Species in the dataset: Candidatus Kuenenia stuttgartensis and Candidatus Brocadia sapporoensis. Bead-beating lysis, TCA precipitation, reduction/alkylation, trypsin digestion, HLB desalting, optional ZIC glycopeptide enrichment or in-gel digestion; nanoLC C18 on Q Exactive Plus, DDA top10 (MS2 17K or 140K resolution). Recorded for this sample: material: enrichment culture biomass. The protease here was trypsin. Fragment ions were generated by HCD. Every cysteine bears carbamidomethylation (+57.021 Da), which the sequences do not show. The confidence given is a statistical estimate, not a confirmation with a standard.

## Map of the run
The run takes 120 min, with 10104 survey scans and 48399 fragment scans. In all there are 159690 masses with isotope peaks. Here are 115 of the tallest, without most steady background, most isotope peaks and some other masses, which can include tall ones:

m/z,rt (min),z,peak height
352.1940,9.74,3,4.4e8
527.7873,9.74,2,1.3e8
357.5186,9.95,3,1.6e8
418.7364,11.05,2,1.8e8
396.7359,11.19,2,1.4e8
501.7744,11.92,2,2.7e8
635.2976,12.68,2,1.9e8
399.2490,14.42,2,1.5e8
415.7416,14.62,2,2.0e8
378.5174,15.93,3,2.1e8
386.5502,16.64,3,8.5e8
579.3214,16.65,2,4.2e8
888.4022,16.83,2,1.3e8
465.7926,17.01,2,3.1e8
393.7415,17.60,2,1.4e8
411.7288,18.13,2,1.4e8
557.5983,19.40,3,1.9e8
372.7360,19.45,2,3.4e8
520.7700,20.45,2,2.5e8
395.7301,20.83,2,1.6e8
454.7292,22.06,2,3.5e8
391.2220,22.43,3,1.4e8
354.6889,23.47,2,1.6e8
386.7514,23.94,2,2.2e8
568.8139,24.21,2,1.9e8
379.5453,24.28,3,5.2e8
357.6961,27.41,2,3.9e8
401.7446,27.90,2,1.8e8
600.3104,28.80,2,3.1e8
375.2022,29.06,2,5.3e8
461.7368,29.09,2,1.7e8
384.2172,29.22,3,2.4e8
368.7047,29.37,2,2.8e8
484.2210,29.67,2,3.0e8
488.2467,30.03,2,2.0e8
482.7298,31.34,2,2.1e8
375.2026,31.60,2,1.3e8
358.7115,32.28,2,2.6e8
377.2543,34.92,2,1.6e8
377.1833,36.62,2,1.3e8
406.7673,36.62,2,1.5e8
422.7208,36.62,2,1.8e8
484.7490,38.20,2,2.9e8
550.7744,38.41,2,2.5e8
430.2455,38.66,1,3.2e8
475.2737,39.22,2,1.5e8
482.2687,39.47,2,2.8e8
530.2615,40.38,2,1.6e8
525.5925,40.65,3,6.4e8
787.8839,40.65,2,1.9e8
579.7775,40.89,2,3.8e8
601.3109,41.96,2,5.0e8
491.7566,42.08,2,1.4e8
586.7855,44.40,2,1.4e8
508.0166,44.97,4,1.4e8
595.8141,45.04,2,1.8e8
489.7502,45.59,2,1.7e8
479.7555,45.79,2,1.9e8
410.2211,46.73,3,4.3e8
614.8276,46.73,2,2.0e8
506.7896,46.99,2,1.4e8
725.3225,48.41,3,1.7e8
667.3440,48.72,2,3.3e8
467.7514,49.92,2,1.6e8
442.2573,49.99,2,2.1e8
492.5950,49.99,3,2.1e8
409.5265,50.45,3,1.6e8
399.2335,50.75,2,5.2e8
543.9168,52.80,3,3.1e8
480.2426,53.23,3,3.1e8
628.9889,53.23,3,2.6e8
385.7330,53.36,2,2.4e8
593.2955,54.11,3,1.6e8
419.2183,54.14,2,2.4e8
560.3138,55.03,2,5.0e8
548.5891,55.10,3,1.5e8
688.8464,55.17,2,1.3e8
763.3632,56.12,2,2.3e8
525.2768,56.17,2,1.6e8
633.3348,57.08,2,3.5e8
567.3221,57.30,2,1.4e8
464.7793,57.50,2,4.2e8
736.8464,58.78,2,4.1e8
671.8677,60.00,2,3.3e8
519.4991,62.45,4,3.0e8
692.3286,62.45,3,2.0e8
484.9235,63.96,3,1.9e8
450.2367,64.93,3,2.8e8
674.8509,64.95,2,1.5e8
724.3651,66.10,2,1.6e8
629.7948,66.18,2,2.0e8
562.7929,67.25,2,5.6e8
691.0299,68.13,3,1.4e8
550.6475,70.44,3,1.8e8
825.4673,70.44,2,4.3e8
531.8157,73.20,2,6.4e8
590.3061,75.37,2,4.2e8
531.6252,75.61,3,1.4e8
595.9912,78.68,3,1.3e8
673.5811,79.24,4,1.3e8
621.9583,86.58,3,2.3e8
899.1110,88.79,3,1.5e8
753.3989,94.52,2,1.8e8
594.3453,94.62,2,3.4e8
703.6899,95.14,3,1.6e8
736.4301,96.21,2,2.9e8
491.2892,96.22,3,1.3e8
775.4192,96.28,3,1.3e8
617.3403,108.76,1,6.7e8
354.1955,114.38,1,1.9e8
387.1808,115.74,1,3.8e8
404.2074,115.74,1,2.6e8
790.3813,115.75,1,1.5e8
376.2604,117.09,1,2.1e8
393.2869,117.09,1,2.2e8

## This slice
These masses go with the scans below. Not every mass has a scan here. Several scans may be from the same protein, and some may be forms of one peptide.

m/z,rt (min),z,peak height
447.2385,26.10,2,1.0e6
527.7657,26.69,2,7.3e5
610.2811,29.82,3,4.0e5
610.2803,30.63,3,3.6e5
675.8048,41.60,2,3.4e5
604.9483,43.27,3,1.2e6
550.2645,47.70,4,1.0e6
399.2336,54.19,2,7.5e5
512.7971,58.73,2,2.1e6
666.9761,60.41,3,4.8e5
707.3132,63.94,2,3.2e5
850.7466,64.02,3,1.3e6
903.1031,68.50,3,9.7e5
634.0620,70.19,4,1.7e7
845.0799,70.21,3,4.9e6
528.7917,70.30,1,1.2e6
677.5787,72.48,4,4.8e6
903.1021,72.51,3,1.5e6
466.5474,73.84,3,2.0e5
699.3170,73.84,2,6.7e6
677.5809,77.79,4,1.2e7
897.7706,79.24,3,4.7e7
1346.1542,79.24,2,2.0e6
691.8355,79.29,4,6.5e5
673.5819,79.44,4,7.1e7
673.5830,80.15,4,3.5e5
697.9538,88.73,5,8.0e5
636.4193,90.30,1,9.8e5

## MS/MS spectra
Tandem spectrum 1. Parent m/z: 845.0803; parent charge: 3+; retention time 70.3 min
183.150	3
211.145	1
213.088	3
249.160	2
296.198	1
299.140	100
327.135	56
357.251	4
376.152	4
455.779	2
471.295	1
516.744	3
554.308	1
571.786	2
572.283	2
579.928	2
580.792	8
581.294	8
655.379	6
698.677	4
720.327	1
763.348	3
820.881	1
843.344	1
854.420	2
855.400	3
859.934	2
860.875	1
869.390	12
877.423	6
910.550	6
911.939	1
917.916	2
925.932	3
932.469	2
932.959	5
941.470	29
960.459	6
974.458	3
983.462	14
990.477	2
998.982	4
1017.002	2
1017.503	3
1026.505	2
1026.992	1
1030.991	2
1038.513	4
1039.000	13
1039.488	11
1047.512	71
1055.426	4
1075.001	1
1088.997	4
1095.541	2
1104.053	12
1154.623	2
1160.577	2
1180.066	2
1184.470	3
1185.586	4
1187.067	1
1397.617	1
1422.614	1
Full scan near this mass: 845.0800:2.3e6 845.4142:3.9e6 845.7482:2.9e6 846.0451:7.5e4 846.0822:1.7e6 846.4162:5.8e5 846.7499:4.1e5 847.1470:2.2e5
Annotated peaks: 357.251 -> y3+; 471.295 -> y4+; 655.379 -> y6+; 910.550 -> y8+; 455.779 -> y8++; 1154.623 -> y10+; 859.934 -> y14++; 941.470 -> y15++; 998.982 -> y16++; 1047.512 -> y17++; 698.677 -> y17+++; 1104.053 -> y18++; 1185.586 -> y19++; 327.135 -> b2+; 1088.997 -> b17++; 932.469 -> y15-H2O++; 932.959 -> y15-NH3++; 990.477 -> y16-NH3++; 1038.513 -> y17-H2O++; 1039.000 -> y17-NH3++; 1095.541 -> y18-NH3++; 299.140 -> a2+; 183.150 -> internal-IP-CO; 211.145 -> internal-IP; 213.088 -> internal-PD; 376.152 -> internal-PDY
Ranking:
- YYIPDYMYNRDEVRPSNPIK (99%)
Protein: Hydrazine dehydrogenase (kustc0694, Q1PW30, Kuenenia stuttgartiensis)

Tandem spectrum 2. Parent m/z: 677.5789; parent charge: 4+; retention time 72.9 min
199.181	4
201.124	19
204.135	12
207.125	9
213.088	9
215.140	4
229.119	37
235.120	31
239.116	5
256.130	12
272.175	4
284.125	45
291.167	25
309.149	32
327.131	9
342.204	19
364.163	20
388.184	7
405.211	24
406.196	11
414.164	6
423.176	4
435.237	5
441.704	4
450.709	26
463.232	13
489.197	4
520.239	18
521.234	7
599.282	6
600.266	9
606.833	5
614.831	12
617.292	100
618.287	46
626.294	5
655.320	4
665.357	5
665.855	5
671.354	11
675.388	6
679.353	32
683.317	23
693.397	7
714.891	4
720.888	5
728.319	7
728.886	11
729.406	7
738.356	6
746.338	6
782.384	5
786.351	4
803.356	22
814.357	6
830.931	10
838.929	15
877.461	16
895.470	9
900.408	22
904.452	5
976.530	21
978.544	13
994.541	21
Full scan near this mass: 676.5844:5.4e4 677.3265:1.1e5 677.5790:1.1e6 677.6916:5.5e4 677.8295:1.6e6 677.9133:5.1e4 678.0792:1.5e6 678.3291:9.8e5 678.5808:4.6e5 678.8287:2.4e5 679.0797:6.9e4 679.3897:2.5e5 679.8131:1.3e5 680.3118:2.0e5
Annotated peaks: 204.135 -> y2+; 291.167 -> y3+; 405.211 -> y4+; 520.239 -> y5+; 617.292 -> y6+; 309.149 -> y6++; 746.338 -> y7+; 803.356 -> y8+; 900.408 -> y9+; 450.709 -> y9++; 229.119 -> b2+; 342.204 -> b3+; 693.397 -> b6+; 895.470 -> b7+; 994.541 -> b8+; 614.831 -> b10++; 679.353 -> b11++; 728.886 -> b12++; 838.929 -> b14++; 904.452 -> b15++; 388.184 -> y4-NH3+; 599.282 -> y6-H2O+; 600.266 -> y6-NH3+; 728.319 -> y7-H2O+; 441.704 -> y9-H2O++; 675.388 -> b6-H2O+; 877.461 -> b7-H2O+; 976.530 -> b8-H2O+; 201.124 -> a2+; 207.125 -> internal-PH-CO; 213.088 -> internal-PD; 215.140 -> internal-IT; 235.120 -> internal-PH; 239.116 -> internal-TH; 284.125 -> internal-PGE; 327.131 -> internal-PDN; 364.163 -> internal-PHE; 414.164 -> internal-PDNS; 463.232 -> internal-VPHE; 626.294 -> internal-PHEVY; 683.317 -> internal-PHEVYG
Ranking:
- VEIITHW[Oxidation]VPHEVYGMPGEPDNSGK (95%)
Protein: Hydrazine dehydrogenase (kustc0694, Q1PW30, Kuenenia stuttgartiensis)

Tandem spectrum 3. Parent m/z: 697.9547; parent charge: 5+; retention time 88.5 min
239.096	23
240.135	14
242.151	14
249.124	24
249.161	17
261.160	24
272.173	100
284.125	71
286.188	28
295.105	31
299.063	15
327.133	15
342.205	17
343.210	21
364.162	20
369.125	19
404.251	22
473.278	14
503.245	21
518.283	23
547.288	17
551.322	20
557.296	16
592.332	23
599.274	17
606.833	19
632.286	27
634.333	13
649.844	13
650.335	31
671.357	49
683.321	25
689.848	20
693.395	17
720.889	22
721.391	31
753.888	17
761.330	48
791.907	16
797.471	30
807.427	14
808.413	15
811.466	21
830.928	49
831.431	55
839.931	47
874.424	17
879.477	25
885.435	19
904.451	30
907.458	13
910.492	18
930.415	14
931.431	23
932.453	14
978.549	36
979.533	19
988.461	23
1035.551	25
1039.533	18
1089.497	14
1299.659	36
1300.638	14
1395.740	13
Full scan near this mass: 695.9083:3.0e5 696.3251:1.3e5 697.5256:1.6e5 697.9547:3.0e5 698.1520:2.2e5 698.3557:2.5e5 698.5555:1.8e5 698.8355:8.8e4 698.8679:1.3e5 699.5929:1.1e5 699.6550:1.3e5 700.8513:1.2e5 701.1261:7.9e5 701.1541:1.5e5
Compared with scan 2, the neutral mass is about 778.45 Da heavier. The peaks in common include scan 2's b3+, b6+ and b15++. Shifted by that mass, divided by the ion's charge: scan 2's y6+ to 1395.740 (y13+ here), y9++ to 839.931 (y16++ here).
Annotated peaks: 404.251 -> y4+; 551.322 -> y5+; 797.471 -> y7+; 592.332 -> y11++; 649.844 -> y12++; 1395.740 -> y13+; 839.931 -> y16++; 342.205 -> b3+; 693.395 -> b6+; 879.477 -> b7+; 978.549 -> b8+; 606.833 -> b10++; 671.357 -> b11++; 720.889 -> b12++; 830.928 -> b14++; 904.451 -> b15++; 689.848 -> y13-NH3++; 753.888 -> y14-H2O++; 284.125 -> internal-PGE; 327.133 -> internal-PDN; 364.162 -> internal-PHE; 683.321 -> internal-PHEVYG; 721.391 -> b12++ M+1; 831.431 -> b14++ M+1
Ranking:
- VEIITHWVPHEVYGM[Oxidation]PGEPDNSGKVFFSGLK (99%)
Protein: Hydrazine dehydrogenase (kustc0694, Q1PW30, Kuenenia stuttgartiensis)

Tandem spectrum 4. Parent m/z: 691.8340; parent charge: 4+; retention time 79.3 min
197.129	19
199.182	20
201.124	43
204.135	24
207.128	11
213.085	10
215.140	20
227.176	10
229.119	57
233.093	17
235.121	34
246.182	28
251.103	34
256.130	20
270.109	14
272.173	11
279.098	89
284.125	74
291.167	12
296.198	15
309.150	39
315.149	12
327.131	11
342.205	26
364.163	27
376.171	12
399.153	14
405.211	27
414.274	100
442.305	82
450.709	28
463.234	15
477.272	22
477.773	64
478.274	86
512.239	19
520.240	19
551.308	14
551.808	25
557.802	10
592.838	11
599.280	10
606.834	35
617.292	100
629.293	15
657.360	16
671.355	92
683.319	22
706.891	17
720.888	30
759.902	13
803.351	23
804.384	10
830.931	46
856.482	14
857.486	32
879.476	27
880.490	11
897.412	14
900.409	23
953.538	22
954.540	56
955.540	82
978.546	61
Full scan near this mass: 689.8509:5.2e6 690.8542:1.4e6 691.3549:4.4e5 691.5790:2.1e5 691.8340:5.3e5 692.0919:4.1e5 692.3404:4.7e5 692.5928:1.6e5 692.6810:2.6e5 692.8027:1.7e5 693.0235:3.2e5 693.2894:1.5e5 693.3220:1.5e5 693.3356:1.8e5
Annotated peaks: 204.135 -> y2+; 291.167 -> y3+; 405.211 -> y4+; 520.240 -> y5+; 617.292 -> y6+; 309.150 -> y6++; 803.351 -> y8+; 900.409 -> y9+; 450.709 -> y9++; 599.280 -> y6-H2O+
Ranking:
- AVEIITHWVPHEVYGMPGEPDNSGK picked at isotope +2 (90%)
Protein: Hydrazine dehydrogenase (kustc0694, Q1PW30, Kuenenia stuttgartiensis)

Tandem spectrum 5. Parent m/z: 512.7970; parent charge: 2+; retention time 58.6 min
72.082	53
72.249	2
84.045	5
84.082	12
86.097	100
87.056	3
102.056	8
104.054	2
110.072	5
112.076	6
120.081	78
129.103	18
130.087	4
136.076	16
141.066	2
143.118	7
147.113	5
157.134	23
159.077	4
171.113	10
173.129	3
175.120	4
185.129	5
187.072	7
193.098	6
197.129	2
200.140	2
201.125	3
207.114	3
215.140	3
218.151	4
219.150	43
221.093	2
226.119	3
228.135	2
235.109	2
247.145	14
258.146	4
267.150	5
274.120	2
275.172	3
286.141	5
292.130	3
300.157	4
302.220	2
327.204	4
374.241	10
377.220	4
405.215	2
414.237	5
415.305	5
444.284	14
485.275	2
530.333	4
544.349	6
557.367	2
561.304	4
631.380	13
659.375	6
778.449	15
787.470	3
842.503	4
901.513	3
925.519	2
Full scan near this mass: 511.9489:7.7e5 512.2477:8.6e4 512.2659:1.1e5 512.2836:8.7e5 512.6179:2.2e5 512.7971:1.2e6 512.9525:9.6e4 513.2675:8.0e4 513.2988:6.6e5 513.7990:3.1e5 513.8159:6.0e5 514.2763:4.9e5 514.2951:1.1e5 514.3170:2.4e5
Annotated peaks: 147.113 -> y1+; 218.151 -> y2+; 374.241 -> y3+; 544.349 -> y5+; 631.380 -> y6+; 778.449 -> y7+; 925.519 -> y8+; 247.145 -> b2+; 129.103 -> y1-H2O+; 130.087 -> y1-NH3+; 200.140 -> y2-H2O+; 201.125 -> y2-NH3+; 219.150 -> a2+; 143.118 -> internal-GL-CO; 171.113 -> internal-GL; 207.114 -> internal-FS-CO; 228.135 -> internal-K[Formyl]A; 235.109 -> internal-FS; 258.146 -> internal-SGL; 274.120 -> internal-FSG-H2O; 292.130 -> internal-FSG; 327.204 -> internal-GLK[Formyl]; 405.215 -> internal-FSGL; 414.237 -> internal-SGLK[Formyl]; 72.082 -> immonium V; 84.082 -> immonium K-NH3; 86.097 -> immonium L/I; 120.081 -> immonium F
Ranking:
- VFFSGLK[Formyl]AK (90%)
Protein: Hydrazine dehydrogenase (kustc0694, Q1PW30, Kuenenia stuttgartiensis)

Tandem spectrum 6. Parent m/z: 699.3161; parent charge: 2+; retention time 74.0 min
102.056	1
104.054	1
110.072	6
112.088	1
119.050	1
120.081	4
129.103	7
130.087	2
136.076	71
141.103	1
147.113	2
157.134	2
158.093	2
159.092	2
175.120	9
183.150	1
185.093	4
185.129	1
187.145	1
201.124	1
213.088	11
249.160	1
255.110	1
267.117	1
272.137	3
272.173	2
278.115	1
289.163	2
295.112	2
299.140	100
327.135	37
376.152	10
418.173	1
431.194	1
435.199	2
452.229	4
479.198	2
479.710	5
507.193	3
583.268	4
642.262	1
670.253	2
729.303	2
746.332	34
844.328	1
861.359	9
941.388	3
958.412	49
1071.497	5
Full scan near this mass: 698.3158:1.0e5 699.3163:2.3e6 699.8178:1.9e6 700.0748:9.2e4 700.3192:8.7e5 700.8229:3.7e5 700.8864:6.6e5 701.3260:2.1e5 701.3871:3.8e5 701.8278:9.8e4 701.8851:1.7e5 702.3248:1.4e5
Annotated peaks: 175.120 -> y1+; 289.163 -> y2+; 452.229 -> y3+; 583.268 -> y4+; 746.332 -> y5+; 861.359 -> y6+; 958.412 -> y7+; 479.710 -> y7++; 1071.497 -> y8+; 327.135 -> b2+; 158.093 -> y1-NH3+; 272.137 -> y2-NH3+; 435.199 -> y3-NH3+; 729.303 -> y5-NH3+; 844.328 -> y6-NH3+; 941.388 -> y7-NH3+; 299.140 -> a2+; 185.093 -> internal-PD-CO; 213.088 -> internal-PD; 267.117 -> internal-YM-CO; 278.115 -> internal-YN; 295.112 -> internal-YM; 376.152 -> internal-PDY; 507.193 -> internal-PDYM; 670.253 -> internal-PDYMY; 104.054 -> immonium M; 112.088 -> immonium R-NH3; 136.076 -> immonium Y
Ranking:
- YYIPDYMYNR (99%)
Protein: Hydrazine dehydrogenase (kustc0694, Q1PW30, Kuenenia stuttgartiensis)

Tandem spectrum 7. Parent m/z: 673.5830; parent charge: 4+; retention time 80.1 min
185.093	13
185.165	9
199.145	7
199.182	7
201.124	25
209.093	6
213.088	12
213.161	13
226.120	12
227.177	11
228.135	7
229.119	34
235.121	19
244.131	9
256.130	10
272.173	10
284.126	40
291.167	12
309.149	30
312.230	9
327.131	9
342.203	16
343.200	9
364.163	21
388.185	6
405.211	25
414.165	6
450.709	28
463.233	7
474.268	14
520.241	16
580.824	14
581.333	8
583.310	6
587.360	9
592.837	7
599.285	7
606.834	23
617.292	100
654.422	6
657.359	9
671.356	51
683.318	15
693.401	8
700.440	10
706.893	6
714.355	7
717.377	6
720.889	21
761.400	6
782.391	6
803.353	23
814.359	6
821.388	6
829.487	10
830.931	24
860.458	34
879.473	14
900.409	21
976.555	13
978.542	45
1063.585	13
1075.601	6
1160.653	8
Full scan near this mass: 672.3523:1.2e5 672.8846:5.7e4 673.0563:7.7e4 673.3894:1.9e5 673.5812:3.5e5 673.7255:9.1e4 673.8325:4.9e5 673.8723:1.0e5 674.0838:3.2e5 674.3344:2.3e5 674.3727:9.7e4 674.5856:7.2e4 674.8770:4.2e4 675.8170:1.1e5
Compared with scan 2, this peptide measures about 15.98 Da lighter. Recurring here: scan 2's y3+, y4+, y5+, y6+, y6++, y8+, y9+ and y9++. Moved by the same mass, divided by the ion's charge: that scan's b7+ to 879.473, b8+ to 978.542, b10++ to 606.834, b11++ to 671.356, b12++ to 720.889.
Annotated peaks: 291.167 -> y3+; 405.211 -> y4+; 520.241 -> y5+; 617.292 -> y6+; 309.149 -> y6++; 803.353 -> y8+; 900.409 -> y9+; 450.709 -> y9++; 229.119 -> b2+; 342.203 -> b3+; 693.401 -> b6+; 879.473 -> b7+; 978.542 -> b8+; 1075.601 -> b9+; 606.834 -> b10++; 671.356 -> b11++; 720.889 -> b12++; 830.931 -> b14++; 388.185 -> y4-NH3+; 599.285 -> y6-H2O+; 201.124 -> a2+; 185.093 -> internal-PD-CO; 199.182 -> internal-II-CO; 213.088 -> internal-PD; 227.177 -> internal-II; 235.121 -> internal-PH; 284.126 -> internal-PGE; 327.131 -> internal-PDN; 364.163 -> internal-PHE; 414.165 -> internal-PDNS; 463.233 -> internal-VPHE; 683.318 -> internal-PHEVYG
Ranking:
- VEIITHWVPHEVYGMPGEPDNSGK (99%)
Protein: Hydrazine dehydrogenase (kustc0694, Q1PW30, Kuenenia stuttgartiensis)

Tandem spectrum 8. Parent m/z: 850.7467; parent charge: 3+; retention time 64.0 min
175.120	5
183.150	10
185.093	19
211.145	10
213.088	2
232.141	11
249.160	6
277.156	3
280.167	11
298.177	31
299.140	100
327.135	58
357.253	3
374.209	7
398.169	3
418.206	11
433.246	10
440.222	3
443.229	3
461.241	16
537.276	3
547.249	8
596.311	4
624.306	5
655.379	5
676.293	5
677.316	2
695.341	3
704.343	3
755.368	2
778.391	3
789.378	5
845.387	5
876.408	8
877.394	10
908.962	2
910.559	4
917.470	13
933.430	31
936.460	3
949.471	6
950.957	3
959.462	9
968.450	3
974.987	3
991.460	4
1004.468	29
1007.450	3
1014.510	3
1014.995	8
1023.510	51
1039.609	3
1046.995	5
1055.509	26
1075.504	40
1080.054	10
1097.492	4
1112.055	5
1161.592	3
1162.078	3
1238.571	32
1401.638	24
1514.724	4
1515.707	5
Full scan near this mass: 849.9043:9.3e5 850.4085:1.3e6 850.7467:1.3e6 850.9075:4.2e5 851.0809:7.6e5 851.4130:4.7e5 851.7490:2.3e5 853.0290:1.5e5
Annotated peaks: 357.253 -> y3+; 655.379 -> y6+; 910.559 -> y8+; 1039.609 -> y9+; 949.471 -> y15++; 1055.509 -> y17++; 1112.055 -> y18++; 327.135 -> b2+; 440.222 -> b3+; 537.276 -> b4+; 917.470 -> y15-CH4SO++; 1023.510 -> y17-CH4SO++; 1046.995 -> y17-NH3++; 1080.054 -> y18-CH4SO++; 299.140 -> a2+; 374.209 -> internal-YIP
Ranking:
- YYIPDYM[Oxidation]YNRDEVRPSNPIK picked at isotope +1 (90%)
Protein: Hydrazine dehydrogenase (kustc0694, Q1PW30, Kuenenia stuttgartiensis)

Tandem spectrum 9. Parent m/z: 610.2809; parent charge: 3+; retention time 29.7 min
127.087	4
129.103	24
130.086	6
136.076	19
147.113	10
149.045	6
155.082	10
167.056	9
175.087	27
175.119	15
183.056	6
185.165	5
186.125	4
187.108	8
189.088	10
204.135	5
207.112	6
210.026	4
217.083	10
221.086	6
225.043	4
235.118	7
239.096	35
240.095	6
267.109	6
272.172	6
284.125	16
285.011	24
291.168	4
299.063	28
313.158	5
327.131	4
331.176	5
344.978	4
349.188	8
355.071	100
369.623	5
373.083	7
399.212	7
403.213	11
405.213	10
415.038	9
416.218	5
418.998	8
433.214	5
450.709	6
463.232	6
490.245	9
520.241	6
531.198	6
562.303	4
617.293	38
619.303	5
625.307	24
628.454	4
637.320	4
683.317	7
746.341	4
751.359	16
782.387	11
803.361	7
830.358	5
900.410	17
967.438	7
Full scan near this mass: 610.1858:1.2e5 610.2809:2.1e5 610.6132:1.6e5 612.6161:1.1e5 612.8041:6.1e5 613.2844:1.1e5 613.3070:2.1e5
Relative to scan 2, this peptide measures about 878.47 Da lighter. The peaks in common include scan 2's y3+, y4+, y5+, y6+, y7+, y8+, y9+ and y9++.
Annotated peaks: 147.113 -> y1+; 204.135 -> y2+; 291.168 -> y3+; 405.213 -> y4+; 520.241 -> y5+; 617.293 -> y6+; 746.341 -> y7+; 803.361 -> y8+; 900.410 -> y9+; 450.709 -> y9++; 463.232 -> b4+; 562.303 -> b5+; 782.387 -> b7+; 129.103 -> y1-H2O+; 130.086 -> y1-NH3+; 186.125 -> y2-H2O+; 187.108 -> y2-NH3+; 284.125 -> internal-PGE; 327.131 -> internal-PDN; 683.317 -> internal-PHEVYG; 136.076 -> immonium Y
Ranking:
- VPHEVYGM[Oxidation]PGEPDNSGK (99%)
Protein: Hydrazine dehydrogenase (kustc0694, Q1PW30, Kuenenia stuttgartiensis)

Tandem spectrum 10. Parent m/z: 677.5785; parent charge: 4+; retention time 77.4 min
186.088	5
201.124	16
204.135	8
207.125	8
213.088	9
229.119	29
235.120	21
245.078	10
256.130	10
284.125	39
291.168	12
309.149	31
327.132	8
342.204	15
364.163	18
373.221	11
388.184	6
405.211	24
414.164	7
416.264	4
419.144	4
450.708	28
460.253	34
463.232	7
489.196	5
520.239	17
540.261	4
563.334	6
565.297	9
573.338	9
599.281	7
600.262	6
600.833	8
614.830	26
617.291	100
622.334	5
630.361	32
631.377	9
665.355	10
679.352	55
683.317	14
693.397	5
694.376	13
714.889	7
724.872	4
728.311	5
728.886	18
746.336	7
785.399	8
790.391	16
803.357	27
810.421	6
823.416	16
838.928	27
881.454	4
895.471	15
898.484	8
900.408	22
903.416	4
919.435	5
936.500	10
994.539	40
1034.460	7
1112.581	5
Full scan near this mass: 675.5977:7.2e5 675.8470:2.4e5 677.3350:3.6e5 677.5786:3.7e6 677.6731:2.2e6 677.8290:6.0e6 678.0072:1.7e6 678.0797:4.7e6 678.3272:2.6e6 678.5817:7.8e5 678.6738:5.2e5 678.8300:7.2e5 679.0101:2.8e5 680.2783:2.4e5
The same precursor as scan 2, but 5 min later. The peaks in common include scan 2's y4+, y5+, y6+, y6++, y7+, y8+, y9+ and y9++.
Annotated peaks: 204.135 -> y2+; 291.168 -> y3+; 405.211 -> y4+; 520.239 -> y5+; 617.291 -> y6+; 309.149 -> y6++; 746.336 -> y7+; 803.357 -> y8+; 900.408 -> y9+; 450.708 -> y9++; 229.119 -> b2+; 342.204 -> b3+; 693.397 -> b6+; 895.471 -> b7+; 994.539 -> b8+; 614.830 -> b10++; 679.352 -> b11++; 728.886 -> b12++; 810.421 -> b13++; 838.928 -> b14++; 388.184 -> y4-NH3+; 599.281 -> y6-H2O+; 600.262 -> y6-NH3+; 201.124 -> a2+; 207.125 -> internal-PH-CO; 213.088 -> internal-PD; 235.120 -> internal-PH; 284.125 -> internal-PGE; 327.132 -> internal-PDN; 364.163 -> internal-PHE; 414.164 -> internal-PDNS; 463.232 -> internal-VPHE; 540.261 -> internal-THW[Oxidation]V; 683.317 -> internal-PHEVYG
Ranking:
- VEIITHW[Oxidation]VPHEVYGMPGEPDNSGK (98%)
Protein: Hydrazine dehydrogenase (kustc0694, Q1PW30, Kuenenia stuttgartiensis)

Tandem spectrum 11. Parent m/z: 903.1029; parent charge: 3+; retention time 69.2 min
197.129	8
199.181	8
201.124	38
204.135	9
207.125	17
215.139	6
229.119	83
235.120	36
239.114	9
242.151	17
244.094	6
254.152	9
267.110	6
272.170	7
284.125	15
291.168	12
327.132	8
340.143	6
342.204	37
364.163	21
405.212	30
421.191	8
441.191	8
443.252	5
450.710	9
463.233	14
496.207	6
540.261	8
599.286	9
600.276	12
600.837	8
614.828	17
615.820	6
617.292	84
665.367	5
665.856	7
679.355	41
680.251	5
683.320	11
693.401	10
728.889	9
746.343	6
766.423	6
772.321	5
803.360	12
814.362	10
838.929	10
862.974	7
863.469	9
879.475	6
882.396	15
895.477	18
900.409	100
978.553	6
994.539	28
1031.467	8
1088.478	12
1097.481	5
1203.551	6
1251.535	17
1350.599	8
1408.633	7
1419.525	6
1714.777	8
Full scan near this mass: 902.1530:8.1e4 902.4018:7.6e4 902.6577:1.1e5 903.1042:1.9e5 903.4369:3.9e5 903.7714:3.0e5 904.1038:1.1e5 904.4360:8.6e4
The same neutral mass as scan 2, in a different charge state, but 4 min earlier. Recurring here: that scan's y2+, y3+, y4+, y6+, y7+, y8+, y9+ and y9++.
Annotated peaks: 204.135 -> y2+; 291.168 -> y3+; 405.212 -> y4+; 617.292 -> y6+; 746.343 -> y7+; 803.360 -> y8+; 900.409 -> y9+; 450.710 -> y9++; 1088.478 -> y11+; 1251.535 -> y12+; 1350.599 -> y13+; 229.119 -> b2+; 342.204 -> b3+; 693.401 -> b6+; 895.477 -> b7+; 994.539 -> b8+; 614.828 -> b10++; 679.355 -> b11++; 728.889 -> b12++; 838.929 -> b14++; 599.286 -> y6-H2O+; 882.396 -> y9-H2O+; 201.124 -> a2+; 197.129 -> internal-VP; 207.125 -> internal-PH-CO; 215.139 -> internal-IT; 235.120 -> internal-PH; 239.114 -> internal-TH; 267.110 -> internal-HE; 284.125 -> internal-PGE; 327.132 -> internal-PDN; 340.143 -> internal-HW[Oxidation]; 364.163 -> internal-PHE; 441.191 -> internal-THW[Oxidation]; 463.233 -> internal-VPHE; 496.207 -> internal-PGEPD; 540.261 -> internal-THW[Oxidation]V; 683.320 -> internal-PHEVYG
Ranking:
- VEIITHW[Oxidation]VPHEVYGMPGEPDNSGK (95%)
Protein: Hydrazine dehydrogenase (kustc0694, Q1PW30, Kuenenia stuttgartiensis)

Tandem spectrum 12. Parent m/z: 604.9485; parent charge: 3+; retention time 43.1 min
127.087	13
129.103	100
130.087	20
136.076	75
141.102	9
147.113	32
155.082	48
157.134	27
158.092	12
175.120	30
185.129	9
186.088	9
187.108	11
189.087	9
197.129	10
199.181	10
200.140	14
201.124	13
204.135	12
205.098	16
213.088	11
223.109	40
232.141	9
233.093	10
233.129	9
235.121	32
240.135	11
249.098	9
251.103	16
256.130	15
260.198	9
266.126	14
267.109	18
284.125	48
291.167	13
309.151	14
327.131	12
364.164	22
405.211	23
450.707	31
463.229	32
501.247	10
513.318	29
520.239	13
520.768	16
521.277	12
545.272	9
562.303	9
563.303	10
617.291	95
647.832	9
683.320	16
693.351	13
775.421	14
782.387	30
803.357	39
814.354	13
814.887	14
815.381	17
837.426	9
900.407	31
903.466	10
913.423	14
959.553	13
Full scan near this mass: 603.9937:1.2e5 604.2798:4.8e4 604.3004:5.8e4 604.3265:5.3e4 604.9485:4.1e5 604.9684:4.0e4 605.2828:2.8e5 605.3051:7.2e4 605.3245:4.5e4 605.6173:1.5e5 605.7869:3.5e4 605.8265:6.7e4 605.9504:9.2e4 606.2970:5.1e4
Against scan 9, the neutral mass is about 16.00 Da lighter. The peaks in common include scan 9's y2+, y3+, y4+, y5+, y6+, y8+, y9+ and y9++.
Annotated peaks: 147.113 -> y1+; 204.135 -> y2+; 291.167 -> y3+; 405.211 -> y4+; 520.239 -> y5+; 617.291 -> y6+; 309.151 -> y6++; 803.357 -> y8+; 900.407 -> y9+; 450.707 -> y9++; 197.129 -> b2+; 463.229 -> b4+; 562.303 -> b5+; 782.387 -> b7+; 913.423 -> b8+; 129.103 -> y1-H2O+; 130.087 -> y1-NH3+; 187.108 -> y2-NH3+; 284.125 -> internal-PGE; 327.131 -> internal-PDN; 364.164 -> internal-PHE; 683.320 -> internal-PHEVYG; 136.076 -> immonium Y
Ranking:
- VPHEVYGMPGEPDNSGK (99%)
Protein: Hydrazine dehydrogenase (kustc0694, Q1PW30, Kuenenia stuttgartiensis)

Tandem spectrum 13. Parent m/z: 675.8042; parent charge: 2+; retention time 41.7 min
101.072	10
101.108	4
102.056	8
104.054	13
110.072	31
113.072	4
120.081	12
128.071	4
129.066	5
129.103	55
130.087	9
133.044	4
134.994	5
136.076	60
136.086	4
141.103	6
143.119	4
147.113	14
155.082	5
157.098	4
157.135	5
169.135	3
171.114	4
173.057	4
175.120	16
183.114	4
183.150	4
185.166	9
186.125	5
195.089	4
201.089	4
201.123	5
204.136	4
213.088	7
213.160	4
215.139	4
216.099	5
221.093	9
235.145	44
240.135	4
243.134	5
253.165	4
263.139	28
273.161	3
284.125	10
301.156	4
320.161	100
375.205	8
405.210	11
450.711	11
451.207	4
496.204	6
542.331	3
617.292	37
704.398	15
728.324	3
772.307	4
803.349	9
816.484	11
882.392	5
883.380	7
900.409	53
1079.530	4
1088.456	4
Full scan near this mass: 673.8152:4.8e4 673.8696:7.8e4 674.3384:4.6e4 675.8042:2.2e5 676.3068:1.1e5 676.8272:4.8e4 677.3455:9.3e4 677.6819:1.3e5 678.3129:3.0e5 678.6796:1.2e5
Compared with scan 12, this peptide measures about 462.23 Da lighter. Recurring here: scan 12's y1+, y2+, y4+, y6+, y8+, y9+ and y9++. Shifted by that mass: scan 12's b7+ to 320.161 (b3+ here).
Annotated peaks: 147.113 -> y1+; 204.136 -> y2+; 405.210 -> y4+; 617.292 -> y6+; 803.349 -> y8+; 900.409 -> y9+; 450.711 -> y9++; 1088.456 -> y11+; 263.139 -> b2+; 320.161 -> b3+; 451.207 -> b4+; 129.103 -> y1-H2O+; 130.087 -> y1-NH3+; 186.125 -> y2-H2O+; 273.161 -> y3-H2O+; 728.324 -> y7-H2O+; 882.392 -> y9-H2O+; 883.380 -> y9-NH3+; 235.145 -> a2+; 155.082 -> internal-PG; 213.088 -> internal-PD; 221.093 -> internal-YG; 284.125 -> internal-PGE; 496.204 -> internal-PGEPD; 101.108 -> immonium K; 102.056 -> immonium E; 104.054 -> immonium M; 136.076 -> immonium Y
Ranking:
- VYGMPGEPDNSGK (99%)
Protein: Hydrazine dehydrogenase (kustc0694, Q1PW30, Kuenenia stuttgartiensis)

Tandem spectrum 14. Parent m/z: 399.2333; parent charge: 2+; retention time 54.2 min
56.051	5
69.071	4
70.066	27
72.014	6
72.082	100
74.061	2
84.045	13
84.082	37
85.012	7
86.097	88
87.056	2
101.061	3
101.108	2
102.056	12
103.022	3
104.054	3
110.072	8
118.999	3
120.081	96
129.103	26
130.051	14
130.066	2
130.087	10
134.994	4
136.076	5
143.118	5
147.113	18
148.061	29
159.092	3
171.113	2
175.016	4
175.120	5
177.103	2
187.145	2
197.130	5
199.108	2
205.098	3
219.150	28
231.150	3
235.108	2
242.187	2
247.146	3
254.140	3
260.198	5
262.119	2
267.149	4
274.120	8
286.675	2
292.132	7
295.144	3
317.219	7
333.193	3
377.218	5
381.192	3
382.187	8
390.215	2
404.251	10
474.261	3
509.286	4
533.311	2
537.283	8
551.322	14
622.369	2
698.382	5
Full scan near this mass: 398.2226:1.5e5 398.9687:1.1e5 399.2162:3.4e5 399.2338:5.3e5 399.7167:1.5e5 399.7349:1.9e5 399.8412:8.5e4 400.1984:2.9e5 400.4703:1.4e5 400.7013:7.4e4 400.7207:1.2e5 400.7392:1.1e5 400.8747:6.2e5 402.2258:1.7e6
Relative to scan 5, this peptide measures about 227.13 Da lighter. The peaks in common include that scan's b2+ and y1+. Moved by the same mass: scan 5's y5+ to 317.219 (y3+ here), y6+ to 404.251 (y4+ here), y7+ to 551.322 (y5+ here), y8+ to 698.382 (y6+ here).
Annotated peaks: 147.113 -> y1+; 260.198 -> y2+; 317.219 -> y3+; 404.251 -> y4+; 551.322 -> y5+; 698.382 -> y6+; 247.146 -> b2+; 129.103 -> y1-H2O+; 130.087 -> y1-NH3+; 242.187 -> y2-H2O+; 533.311 -> y5-H2O+; 219.150 -> a2+; 143.118 -> internal-GL-CO; 171.113 -> internal-GL; 235.108 -> internal-FS; 267.149 -> internal-FF-CO; 274.120 -> internal-FSG-H2O; 292.132 -> internal-FSG; 295.144 -> internal-FF; 72.082 -> immonium V; 84.082 -> immonium K-NH3; 86.097 -> immonium L/I; 101.108 -> immonium K; 120.081 -> immonium F
Ranking:
- VFFSGLK (99%)
Protein: Hydrazine dehydrogenase (kustc0694, Q1PW30, Kuenenia stuttgartiensis)

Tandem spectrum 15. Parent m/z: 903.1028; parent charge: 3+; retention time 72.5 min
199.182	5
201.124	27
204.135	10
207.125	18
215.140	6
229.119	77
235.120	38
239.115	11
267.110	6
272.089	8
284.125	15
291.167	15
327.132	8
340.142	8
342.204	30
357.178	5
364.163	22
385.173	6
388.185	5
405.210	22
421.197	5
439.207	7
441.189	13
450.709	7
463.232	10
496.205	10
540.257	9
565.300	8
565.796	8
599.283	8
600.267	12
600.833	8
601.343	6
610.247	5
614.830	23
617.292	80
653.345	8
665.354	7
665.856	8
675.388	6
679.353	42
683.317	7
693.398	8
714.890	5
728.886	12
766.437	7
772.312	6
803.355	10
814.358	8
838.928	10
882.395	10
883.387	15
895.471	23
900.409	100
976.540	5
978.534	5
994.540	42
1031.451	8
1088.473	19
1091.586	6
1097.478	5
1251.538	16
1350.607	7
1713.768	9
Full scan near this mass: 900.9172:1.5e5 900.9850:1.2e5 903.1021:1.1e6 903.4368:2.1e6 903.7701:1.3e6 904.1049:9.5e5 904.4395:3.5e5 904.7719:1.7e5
The same neutral mass as scan 2, in a different charge state and at about the same time. Shared peaks include scan 2's b14++, y2+, y3+, y4+, y6+, y8+, y9+ and y9++.
Annotated peaks: 204.135 -> y2+; 291.167 -> y3+; 405.210 -> y4+; 617.292 -> y6+; 803.355 -> y8+; 900.409 -> y9+; 450.709 -> y9++; 1031.451 -> y10+; 1088.473 -> y11+; 1251.538 -> y12+; 1350.607 -> y13+; 1713.768 -> y16+; 229.119 -> b2+; 342.204 -> b3+; 693.398 -> b6+; 895.471 -> b7+; 994.540 -> b8+; 1091.586 -> b9+; 614.830 -> b10++; 679.353 -> b11++; 728.886 -> b12++; 838.928 -> b14++; 388.185 -> y4-NH3+; 599.283 -> y6-H2O+; 600.267 -> y6-NH3+; 882.395 -> y9-H2O+; 883.387 -> y9-NH3+; 675.388 -> b6-H2O+; 201.124 -> a2+; 207.125 -> internal-PH-CO; 215.140 -> internal-IT; 235.120 -> internal-PH; 239.115 -> internal-TH; 267.110 -> internal-HE; 284.125 -> internal-PGE; 327.132 -> internal-PDN; 340.142 -> internal-HW[Oxidation]; 364.163 -> internal-PHE; 439.207 -> internal-HW[Oxidation]V; 441.189 -> internal-THW[Oxidation]; 463.232 -> internal-VPHE; 496.205 -> internal-PGEPD; 540.257 -> internal-THW[Oxidation]V; 610.247 -> internal-PGEPDN; 683.317 -> internal-PHEVYG
Ranking:
- VEIITHW[Oxidation]VPHEVYGMPGEPDNSGK (99%)
Protein: Hydrazine dehydrogenase (kustc0694, Q1PW30, Kuenenia stuttgartiensis)

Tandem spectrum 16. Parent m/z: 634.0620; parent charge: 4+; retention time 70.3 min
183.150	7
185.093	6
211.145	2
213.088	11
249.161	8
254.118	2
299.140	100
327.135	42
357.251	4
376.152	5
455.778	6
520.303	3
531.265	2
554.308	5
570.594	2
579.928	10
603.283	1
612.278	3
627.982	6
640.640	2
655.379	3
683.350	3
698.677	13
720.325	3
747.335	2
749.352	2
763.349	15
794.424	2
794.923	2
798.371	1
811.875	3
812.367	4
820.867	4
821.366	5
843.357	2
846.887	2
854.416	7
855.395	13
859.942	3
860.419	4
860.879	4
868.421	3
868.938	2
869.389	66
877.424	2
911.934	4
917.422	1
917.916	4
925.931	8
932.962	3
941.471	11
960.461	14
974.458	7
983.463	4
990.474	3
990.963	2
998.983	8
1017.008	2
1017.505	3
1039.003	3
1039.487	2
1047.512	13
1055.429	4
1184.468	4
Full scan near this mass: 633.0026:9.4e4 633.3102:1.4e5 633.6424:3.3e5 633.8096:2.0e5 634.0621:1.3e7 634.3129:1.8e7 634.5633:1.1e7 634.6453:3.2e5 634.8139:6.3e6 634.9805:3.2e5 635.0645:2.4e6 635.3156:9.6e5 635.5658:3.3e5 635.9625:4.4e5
Same neutral mass as scan 1, at another charge and at about the same time. The peaks in common include that scan's y3+, y6+, y8++, y14++, y15++, y16++, y17++ and y17+++.
Annotated peaks: 357.251 -> y3+; 655.379 -> y6+; 455.778 -> y8++; 520.303 -> y9++; 794.424 -> y13++; 859.942 -> y14++; 941.471 -> y15++; 627.982 -> y15+++; 998.983 -> y16++; 1047.512 -> y17++; 698.677 -> y17+++; 327.135 -> b2+; 932.962 -> y15-NH3++; 990.474 -> y16-NH3++; 1039.003 -> y17-NH3++; 299.140 -> a2+; 183.150 -> internal-IP-CO; 185.093 -> internal-PS; 211.145 -> internal-IP; 213.088 -> internal-PD; 376.152 -> internal-PDY; 794.923 -> y13++ M+1
Ranking:
- YYIPDYMYNRDEVRPSNPIK (99%)
Protein: Hydrazine dehydrogenase (kustc0694, Q1PW30, Kuenenia stuttgartiensis)

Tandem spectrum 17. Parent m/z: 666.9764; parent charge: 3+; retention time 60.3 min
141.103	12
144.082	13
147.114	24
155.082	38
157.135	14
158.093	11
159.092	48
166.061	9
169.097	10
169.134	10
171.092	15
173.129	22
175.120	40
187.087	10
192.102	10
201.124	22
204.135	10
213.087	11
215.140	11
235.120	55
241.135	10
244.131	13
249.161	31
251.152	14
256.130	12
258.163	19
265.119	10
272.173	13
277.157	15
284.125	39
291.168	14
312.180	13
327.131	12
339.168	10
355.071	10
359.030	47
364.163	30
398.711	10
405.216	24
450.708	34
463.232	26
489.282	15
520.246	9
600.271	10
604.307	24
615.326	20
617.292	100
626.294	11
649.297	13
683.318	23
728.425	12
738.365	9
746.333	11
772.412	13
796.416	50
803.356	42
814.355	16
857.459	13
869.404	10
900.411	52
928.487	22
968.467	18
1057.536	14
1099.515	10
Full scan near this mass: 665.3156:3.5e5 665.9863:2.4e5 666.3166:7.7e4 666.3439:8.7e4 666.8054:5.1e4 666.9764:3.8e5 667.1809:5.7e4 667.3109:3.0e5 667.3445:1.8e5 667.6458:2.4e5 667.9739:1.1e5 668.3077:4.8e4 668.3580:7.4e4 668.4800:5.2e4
Compared with scan 12, the neutral mass is about 186.08 Da heavier. The peaks in common include that scan's y1+, y2+, y3+, y4+, y6+, y8+, y9+ and y9++. Moved by the same mass: scan 12's b7+ to 968.467 (b8+ here), b8+ to 1099.515 (b9+ here).
Annotated peaks: 147.114 -> y1+; 204.135 -> y2+; 291.168 -> y3+; 405.216 -> y4+; 617.292 -> y6+; 746.333 -> y7+; 803.356 -> y8+; 900.411 -> y9+; 450.708 -> y9++; 968.467 -> b8+; 1099.515 -> b9+; 600.271 -> y6-NH3+; 258.163 -> a2+; 284.125 -> internal-PGE; 327.131 -> internal-PDN; 364.163 -> internal-PHE; 463.232 -> internal-VPHE; 626.294 -> internal-PHEVY; 683.318 -> internal-PHEVYG; 159.092 -> immonium W
Ranking:
- WVPHEVYGMPGEPDNSGK (99%)
Protein: Hydrazine dehydrogenase (kustc0694, Q1PW30, Kuenenia stuttgartiensis)

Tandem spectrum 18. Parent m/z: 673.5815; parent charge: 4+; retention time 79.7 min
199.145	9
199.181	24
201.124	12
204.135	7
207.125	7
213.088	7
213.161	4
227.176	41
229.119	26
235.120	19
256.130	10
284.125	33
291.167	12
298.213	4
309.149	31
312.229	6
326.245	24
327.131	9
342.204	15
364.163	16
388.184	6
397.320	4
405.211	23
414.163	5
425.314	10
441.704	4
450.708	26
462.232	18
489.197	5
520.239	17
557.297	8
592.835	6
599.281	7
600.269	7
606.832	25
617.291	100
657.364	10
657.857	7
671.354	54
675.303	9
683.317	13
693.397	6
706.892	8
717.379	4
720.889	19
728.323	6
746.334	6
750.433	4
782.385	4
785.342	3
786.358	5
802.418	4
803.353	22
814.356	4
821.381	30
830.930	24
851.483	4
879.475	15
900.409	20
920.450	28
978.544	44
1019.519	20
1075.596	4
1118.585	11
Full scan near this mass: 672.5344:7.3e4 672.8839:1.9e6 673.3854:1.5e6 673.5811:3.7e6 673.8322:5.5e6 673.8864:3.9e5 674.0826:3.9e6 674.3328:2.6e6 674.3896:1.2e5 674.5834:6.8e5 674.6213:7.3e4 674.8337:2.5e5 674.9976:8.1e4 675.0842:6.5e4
The same precursor as scan 7 and at about the same time. Recurring here: that scan's y3+, y4+, y5+, y6+, y6++, y8+, y9+ and y9++.
Annotated peaks: 204.135 -> y2+; 291.167 -> y3+; 405.211 -> y4+; 520.239 -> y5+; 617.291 -> y6+; 309.149 -> y6++; 746.334 -> y7+; 803.353 -> y8+; 900.409 -> y9+; 450.708 -> y9++; 229.119 -> b2+; 342.204 -> b3+; 693.397 -> b6+; 879.475 -> b7+; 978.544 -> b8+; 1075.596 -> b9+; 606.832 -> b10++; 671.354 -> b11++; 720.889 -> b12++; 802.418 -> b13++; 830.930 -> b14++; 388.184 -> y4-NH3+; 599.281 -> y6-H2O+; 600.269 -> y6-NH3+; 728.323 -> y7-H2O+; 785.342 -> y8-H2O+; 441.704 -> y9-H2O++; 201.124 -> a2+; 851.483 -> a7+; 199.181 -> internal-II-CO; 207.125 -> internal-PH-CO; 213.088 -> internal-PD; 227.176 -> internal-II; 235.120 -> internal-PH; 284.125 -> internal-PGE; 327.131 -> internal-PDN; 364.163 -> internal-PHE; 414.163 -> internal-PDNS; 683.317 -> internal-PHEVYG
Ranking:
- VEIITHWVPHEVYGMPGEPDNSGK (99%)
Protein: Hydrazine dehydrogenase (kustc0694, Q1PW30, Kuenenia stuttgartiensis)

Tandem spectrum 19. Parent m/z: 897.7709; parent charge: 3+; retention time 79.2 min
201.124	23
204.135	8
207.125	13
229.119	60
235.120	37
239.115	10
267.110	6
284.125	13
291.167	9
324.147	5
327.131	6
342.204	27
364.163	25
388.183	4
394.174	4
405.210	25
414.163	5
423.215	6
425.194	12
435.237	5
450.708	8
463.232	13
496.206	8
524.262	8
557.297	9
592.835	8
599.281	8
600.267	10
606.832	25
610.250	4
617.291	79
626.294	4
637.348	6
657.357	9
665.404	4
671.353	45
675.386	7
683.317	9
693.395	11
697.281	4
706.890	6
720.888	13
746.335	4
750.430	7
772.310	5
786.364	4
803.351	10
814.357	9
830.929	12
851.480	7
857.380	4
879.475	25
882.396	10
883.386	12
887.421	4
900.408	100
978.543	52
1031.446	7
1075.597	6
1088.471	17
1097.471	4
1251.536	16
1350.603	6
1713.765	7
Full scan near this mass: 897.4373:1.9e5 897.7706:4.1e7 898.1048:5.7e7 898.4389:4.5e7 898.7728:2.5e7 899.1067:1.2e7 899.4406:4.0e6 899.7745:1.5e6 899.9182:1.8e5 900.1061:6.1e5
Same neutral mass as scan 18, at another charge. Shared peaks include that scan's y2+, y3+, y4+, y6+, y7+, y8+, y9+ and y9++.
Annotated peaks: 204.135 -> y2+; 291.167 -> y3+; 405.210 -> y4+; 617.291 -> y6+; 746.335 -> y7+; 803.351 -> y8+; 900.408 -> y9+; 450.708 -> y9++; 1031.446 -> y10+; 1088.471 -> y11+; 1251.536 -> y12+; 1350.603 -> y13+; 1713.765 -> y16+; 857.380 -> y16++; 229.119 -> b2+; 342.204 -> b3+; 693.395 -> b6+; 879.475 -> b7+; 978.543 -> b8+; 1075.597 -> b9+; 606.832 -> b10++; 671.353 -> b11++; 720.888 -> b12++; 830.929 -> b14++; 388.183 -> y4-NH3+; 599.281 -> y6-H2O+; 600.267 -> y6-NH3+; 882.396 -> y9-H2O+; 883.386 -> y9-NH3+; 675.386 -> b6-H2O+; 201.124 -> a2+; 665.404 -> a6+; 851.480 -> a7+; 207.125 -> internal-PH-CO; 235.120 -> internal-PH; 239.115 -> internal-TH; 267.110 -> internal-HE; 284.125 -> internal-PGE; 324.147 -> internal-HW; 327.131 -> internal-PDN; 364.163 -> internal-PHE; 414.163 -> internal-PDNS; 423.215 -> internal-HWV; 425.194 -> internal-THW; 463.232 -> internal-VPHE; 496.206 -> internal-PGEPD; 524.262 -> internal-THWV; 610.250 -> internal-PGEPDN; 626.294 -> internal-PHEVY; 683.317 -> internal-PHEVYG
Ranking:
- VEIITHWVPHEVYGMPGEPDNSGK (99%)
Protein: Hydrazine dehydrogenase (kustc0694, Q1PW30, Kuenenia stuttgartiensis)

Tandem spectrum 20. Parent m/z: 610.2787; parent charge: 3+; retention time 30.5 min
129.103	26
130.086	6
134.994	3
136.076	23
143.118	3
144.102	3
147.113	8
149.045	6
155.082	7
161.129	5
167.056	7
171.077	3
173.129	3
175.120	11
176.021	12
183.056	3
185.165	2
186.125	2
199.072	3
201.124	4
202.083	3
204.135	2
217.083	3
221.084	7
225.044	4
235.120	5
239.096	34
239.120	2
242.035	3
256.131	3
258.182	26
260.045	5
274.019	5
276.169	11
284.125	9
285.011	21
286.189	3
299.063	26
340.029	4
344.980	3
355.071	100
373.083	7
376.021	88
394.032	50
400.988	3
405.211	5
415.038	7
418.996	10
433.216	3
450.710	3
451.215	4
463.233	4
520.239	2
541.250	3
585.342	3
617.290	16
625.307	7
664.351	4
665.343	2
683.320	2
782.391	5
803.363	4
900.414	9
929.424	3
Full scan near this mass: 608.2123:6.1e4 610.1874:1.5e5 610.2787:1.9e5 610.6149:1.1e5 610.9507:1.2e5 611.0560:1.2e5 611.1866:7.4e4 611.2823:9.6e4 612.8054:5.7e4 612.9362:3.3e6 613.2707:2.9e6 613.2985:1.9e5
The same precursor as scan 9. Recurring here: scan 9's y1+, y2+, y4+, y5+, y6+, y8+, y9+ and y9++.
Annotated peaks: 147.113 -> y1+; 204.135 -> y2+; 405.211 -> y4+; 520.239 -> y5+; 617.290 -> y6+; 803.363 -> y8+; 900.414 -> y9+; 450.710 -> y9++; 463.233 -> b4+; 782.391 -> b7+; 929.424 -> b8+; 129.103 -> y1-H2O+; 130.086 -> y1-NH3+; 186.125 -> y2-H2O+; 136.076 -> immonium Y
Ranking:
- VPHEVYGM[Oxidation]PGEPDNSGK (90%)
Protein: Hydrazine dehydrogenase (kustc0694, Q1PW30, Kuenenia stuttgartiensis)

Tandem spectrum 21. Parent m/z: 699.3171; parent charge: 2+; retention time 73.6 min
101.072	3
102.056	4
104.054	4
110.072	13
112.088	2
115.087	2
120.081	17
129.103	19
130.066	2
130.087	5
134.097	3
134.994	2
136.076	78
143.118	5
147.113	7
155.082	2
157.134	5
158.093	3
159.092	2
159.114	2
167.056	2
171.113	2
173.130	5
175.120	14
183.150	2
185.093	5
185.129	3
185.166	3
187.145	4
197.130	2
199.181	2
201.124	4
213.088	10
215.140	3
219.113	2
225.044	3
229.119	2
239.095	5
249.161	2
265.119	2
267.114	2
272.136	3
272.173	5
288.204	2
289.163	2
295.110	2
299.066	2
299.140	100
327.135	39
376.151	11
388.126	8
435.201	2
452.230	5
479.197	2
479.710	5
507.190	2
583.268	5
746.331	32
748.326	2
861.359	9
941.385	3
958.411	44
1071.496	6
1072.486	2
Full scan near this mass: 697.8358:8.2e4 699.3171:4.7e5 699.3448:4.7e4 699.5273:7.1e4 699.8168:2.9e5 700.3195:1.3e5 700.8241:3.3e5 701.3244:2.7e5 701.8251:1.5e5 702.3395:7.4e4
The same precursor as scan 6 and at about the same time. Recurring here: that scan's y2+, y3+, y4+, y5+, y6+, y7+, y7++ and y8+.
Annotated peaks: 175.120 -> y1+; 289.163 -> y2+; 452.230 -> y3+; 583.268 -> y4+; 746.331 -> y5+; 861.359 -> y6+; 958.411 -> y7+; 479.710 -> y7++; 1071.496 -> y8+; 327.135 -> b2+; 158.093 -> y1-NH3+; 272.136 -> y2-NH3+; 435.201 -> y3-NH3+; 941.385 -> y7-NH3+; 299.140 -> a2+; 185.093 -> internal-PD-CO; 213.088 -> internal-PD; 295.110 -> internal-YM; 376.151 -> internal-PDY; 507.190 -> internal-PDYM; 104.054 -> immonium M; 112.088 -> immonium R-NH3; 136.076 -> immonium Y
Ranking:
- YYIPDYMYNR (99%)
Protein: Hydrazine dehydrogenase (kustc0694, Q1PW30, Kuenenia stuttgartiensis)

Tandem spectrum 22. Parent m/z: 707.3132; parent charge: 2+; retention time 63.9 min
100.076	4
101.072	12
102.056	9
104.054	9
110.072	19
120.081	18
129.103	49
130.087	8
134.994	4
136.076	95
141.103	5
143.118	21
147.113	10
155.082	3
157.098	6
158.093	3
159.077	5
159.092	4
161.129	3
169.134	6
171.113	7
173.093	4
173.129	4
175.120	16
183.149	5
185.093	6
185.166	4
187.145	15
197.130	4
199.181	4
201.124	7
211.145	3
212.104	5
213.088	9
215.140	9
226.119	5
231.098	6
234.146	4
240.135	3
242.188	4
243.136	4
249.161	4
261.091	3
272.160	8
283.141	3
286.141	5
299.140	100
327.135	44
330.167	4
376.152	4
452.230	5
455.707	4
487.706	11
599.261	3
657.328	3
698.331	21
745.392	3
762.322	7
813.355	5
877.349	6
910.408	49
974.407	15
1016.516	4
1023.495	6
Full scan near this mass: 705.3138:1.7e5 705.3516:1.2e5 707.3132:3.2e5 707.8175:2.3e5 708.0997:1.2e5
Relative to scan 21, this peptide measures about 15.99 Da heavier. Recurring here: scan 21's b2+, y1+ and y3+. Moved by the same mass, divided by the ion's charge: scan 21's y4+ to 599.261, y5+ to 762.322, y6+ to 877.349, y7+ to 974.407, y7++ to 487.706.
Annotated peaks: 175.120 -> y1+; 452.230 -> y3+; 599.261 -> y4+; 762.322 -> y5+; 877.349 -> y6+; 974.407 -> y7+; 487.706 -> y7++; 327.135 -> b2+; 158.093 -> y1-NH3+; 698.331 -> y5-CH4SO+; 813.355 -> y6-CH4SO+; 910.408 -> y7-CH4SO+; 455.707 -> y7-CH4SO++; 1023.495 -> y8-CH4SO+; 299.140 -> a2+; 183.149 -> internal-IP-CO; 185.093 -> internal-PD-CO; 211.145 -> internal-IP; 213.088 -> internal-PD; 376.152 -> internal-PDY; 104.054 -> immonium M; 136.076 -> immonium Y
Ranking:
- YYIPDYM[Oxidation]YNR (99%)
Protein: Hydrazine dehydrogenase (kustc0694, Q1PW30, Kuenenia stuttgartiensis)

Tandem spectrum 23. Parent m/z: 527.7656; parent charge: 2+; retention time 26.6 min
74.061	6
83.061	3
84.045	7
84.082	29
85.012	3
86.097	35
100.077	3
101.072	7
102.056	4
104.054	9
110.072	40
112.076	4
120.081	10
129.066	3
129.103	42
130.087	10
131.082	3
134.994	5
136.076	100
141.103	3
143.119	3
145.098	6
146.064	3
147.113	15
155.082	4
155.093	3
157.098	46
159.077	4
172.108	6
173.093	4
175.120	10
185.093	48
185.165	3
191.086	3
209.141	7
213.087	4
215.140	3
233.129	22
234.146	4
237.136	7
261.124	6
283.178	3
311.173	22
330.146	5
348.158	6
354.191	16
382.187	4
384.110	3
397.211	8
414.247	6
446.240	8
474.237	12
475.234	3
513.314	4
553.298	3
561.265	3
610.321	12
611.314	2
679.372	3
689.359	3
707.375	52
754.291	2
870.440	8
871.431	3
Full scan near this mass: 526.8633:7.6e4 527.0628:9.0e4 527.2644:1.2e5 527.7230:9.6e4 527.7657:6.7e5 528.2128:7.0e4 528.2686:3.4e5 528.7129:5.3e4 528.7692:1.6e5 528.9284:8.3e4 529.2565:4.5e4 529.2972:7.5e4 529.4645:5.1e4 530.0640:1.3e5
Annotated peaks: 147.113 -> y1+; 234.146 -> y2+; 397.211 -> y3+; 553.298 -> y4+; 610.321 -> y5+; 707.375 -> y6+; 354.191 -> y6++; 870.440 -> y7+; 185.093 -> b2+; 348.158 -> b3+; 129.103 -> y1-H2O+; 130.087 -> y1-NH3+; 689.359 -> y6-H2O+; 330.146 -> b3-H2O+; 157.098 -> a2+; 155.082 -> internal-PG; 233.129 -> internal-PY-CO; 261.124 -> internal-PY; 311.173 -> internal-PGK[Formyl]; 474.237 -> internal-YPGK[Formyl]; 561.265 -> internal-PGK[Formyl]YS; 84.082 -> immonium K-NH3; 136.076 -> immonium Y
Ranking:
- SPYPGK[Formyl]YSK (90%)
Protein: Hydrazine dehydrogenase (kustc0694, Q1PW30, Kuenenia stuttgartiensis)

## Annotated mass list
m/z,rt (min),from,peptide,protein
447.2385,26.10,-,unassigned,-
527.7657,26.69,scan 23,SPYPGK[Formyl]YSK,kustc0694
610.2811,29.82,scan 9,VPHEVYGM[Oxidation]PGEPDNSGK,kustc0694
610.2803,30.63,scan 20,VPHEVYGM[Oxidation]PGEPDNSGK,kustc0694
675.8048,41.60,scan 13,VYGMPGEPDNSGK,kustc0694
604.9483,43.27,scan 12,VPHEVYGMPGEPDNSGK,kustc0694
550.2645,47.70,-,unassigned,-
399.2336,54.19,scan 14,VFFSGLK,kustc0694
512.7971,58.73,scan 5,VFFSGLK[Formyl]AK,kustc0694
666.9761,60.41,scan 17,WVPHEVYGMPGEPDNSGK,kustc0694
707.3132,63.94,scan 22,YYIPDYM[Oxidation]YNR,kustc0694
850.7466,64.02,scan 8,YYIPDYM[Oxidation]YNRDEVRPSNPIK picked at isotope +1,kustc0694
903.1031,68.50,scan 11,VEIITHW[Oxidation]VPHEVYGMPGEPDNSGK,kustc0694
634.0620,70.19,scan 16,YYIPDYMYNRDEVRPSNPIK,kustc0694
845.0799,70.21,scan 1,YYIPDYMYNRDEVRPSNPIK,kustc0694
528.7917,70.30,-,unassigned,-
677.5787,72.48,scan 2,VEIITHW[Oxidation]VPHEVYGMPGEPDNSGK,kustc0694
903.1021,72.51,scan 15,VEIITHW[Oxidation]VPHEVYGMPGEPDNSGK,kustc0694
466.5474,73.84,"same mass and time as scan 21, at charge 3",YYIPDYMYNR,kustc0694
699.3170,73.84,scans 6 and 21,YYIPDYMYNR,kustc0694
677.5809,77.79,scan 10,VEIITHW[Oxidation]VPHEVYGMPGEPDNSGK,kustc0694
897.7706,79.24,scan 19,VEIITHWVPHEVYGMPGEPDNSGK,kustc0694
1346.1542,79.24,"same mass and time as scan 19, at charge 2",VEIITHWVPHEVYGMPGEPDNSGK,kustc0694
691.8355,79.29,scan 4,AVEIITHWVPHEVYGMPGEPDNSGK picked at isotope +2,kustc0694
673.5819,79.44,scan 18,VEIITHWVPHEVYGMPGEPDNSGK,kustc0694
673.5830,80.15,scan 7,VEIITHWVPHEVYGMPGEPDNSGK,kustc0694
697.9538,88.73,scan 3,VEIITHWVPHEVYGM[Oxidation]PGEPDNSGKVFFSGLK,kustc0694
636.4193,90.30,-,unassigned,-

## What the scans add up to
- Scans 1, 2, 3, 4, 5, 6, 7, 8, 9, 10, 11, 12, 13, 14, 15, 16, 17, 18, 19, 20, 21, 22 and 23: 11 peptides of Hydrazine dehydrogenase (kustc0694, Q1PW30, Kuenenia stuttgartiensis). These scans cover residues 32-65, 76-84 and 94-113 of its 582 residues.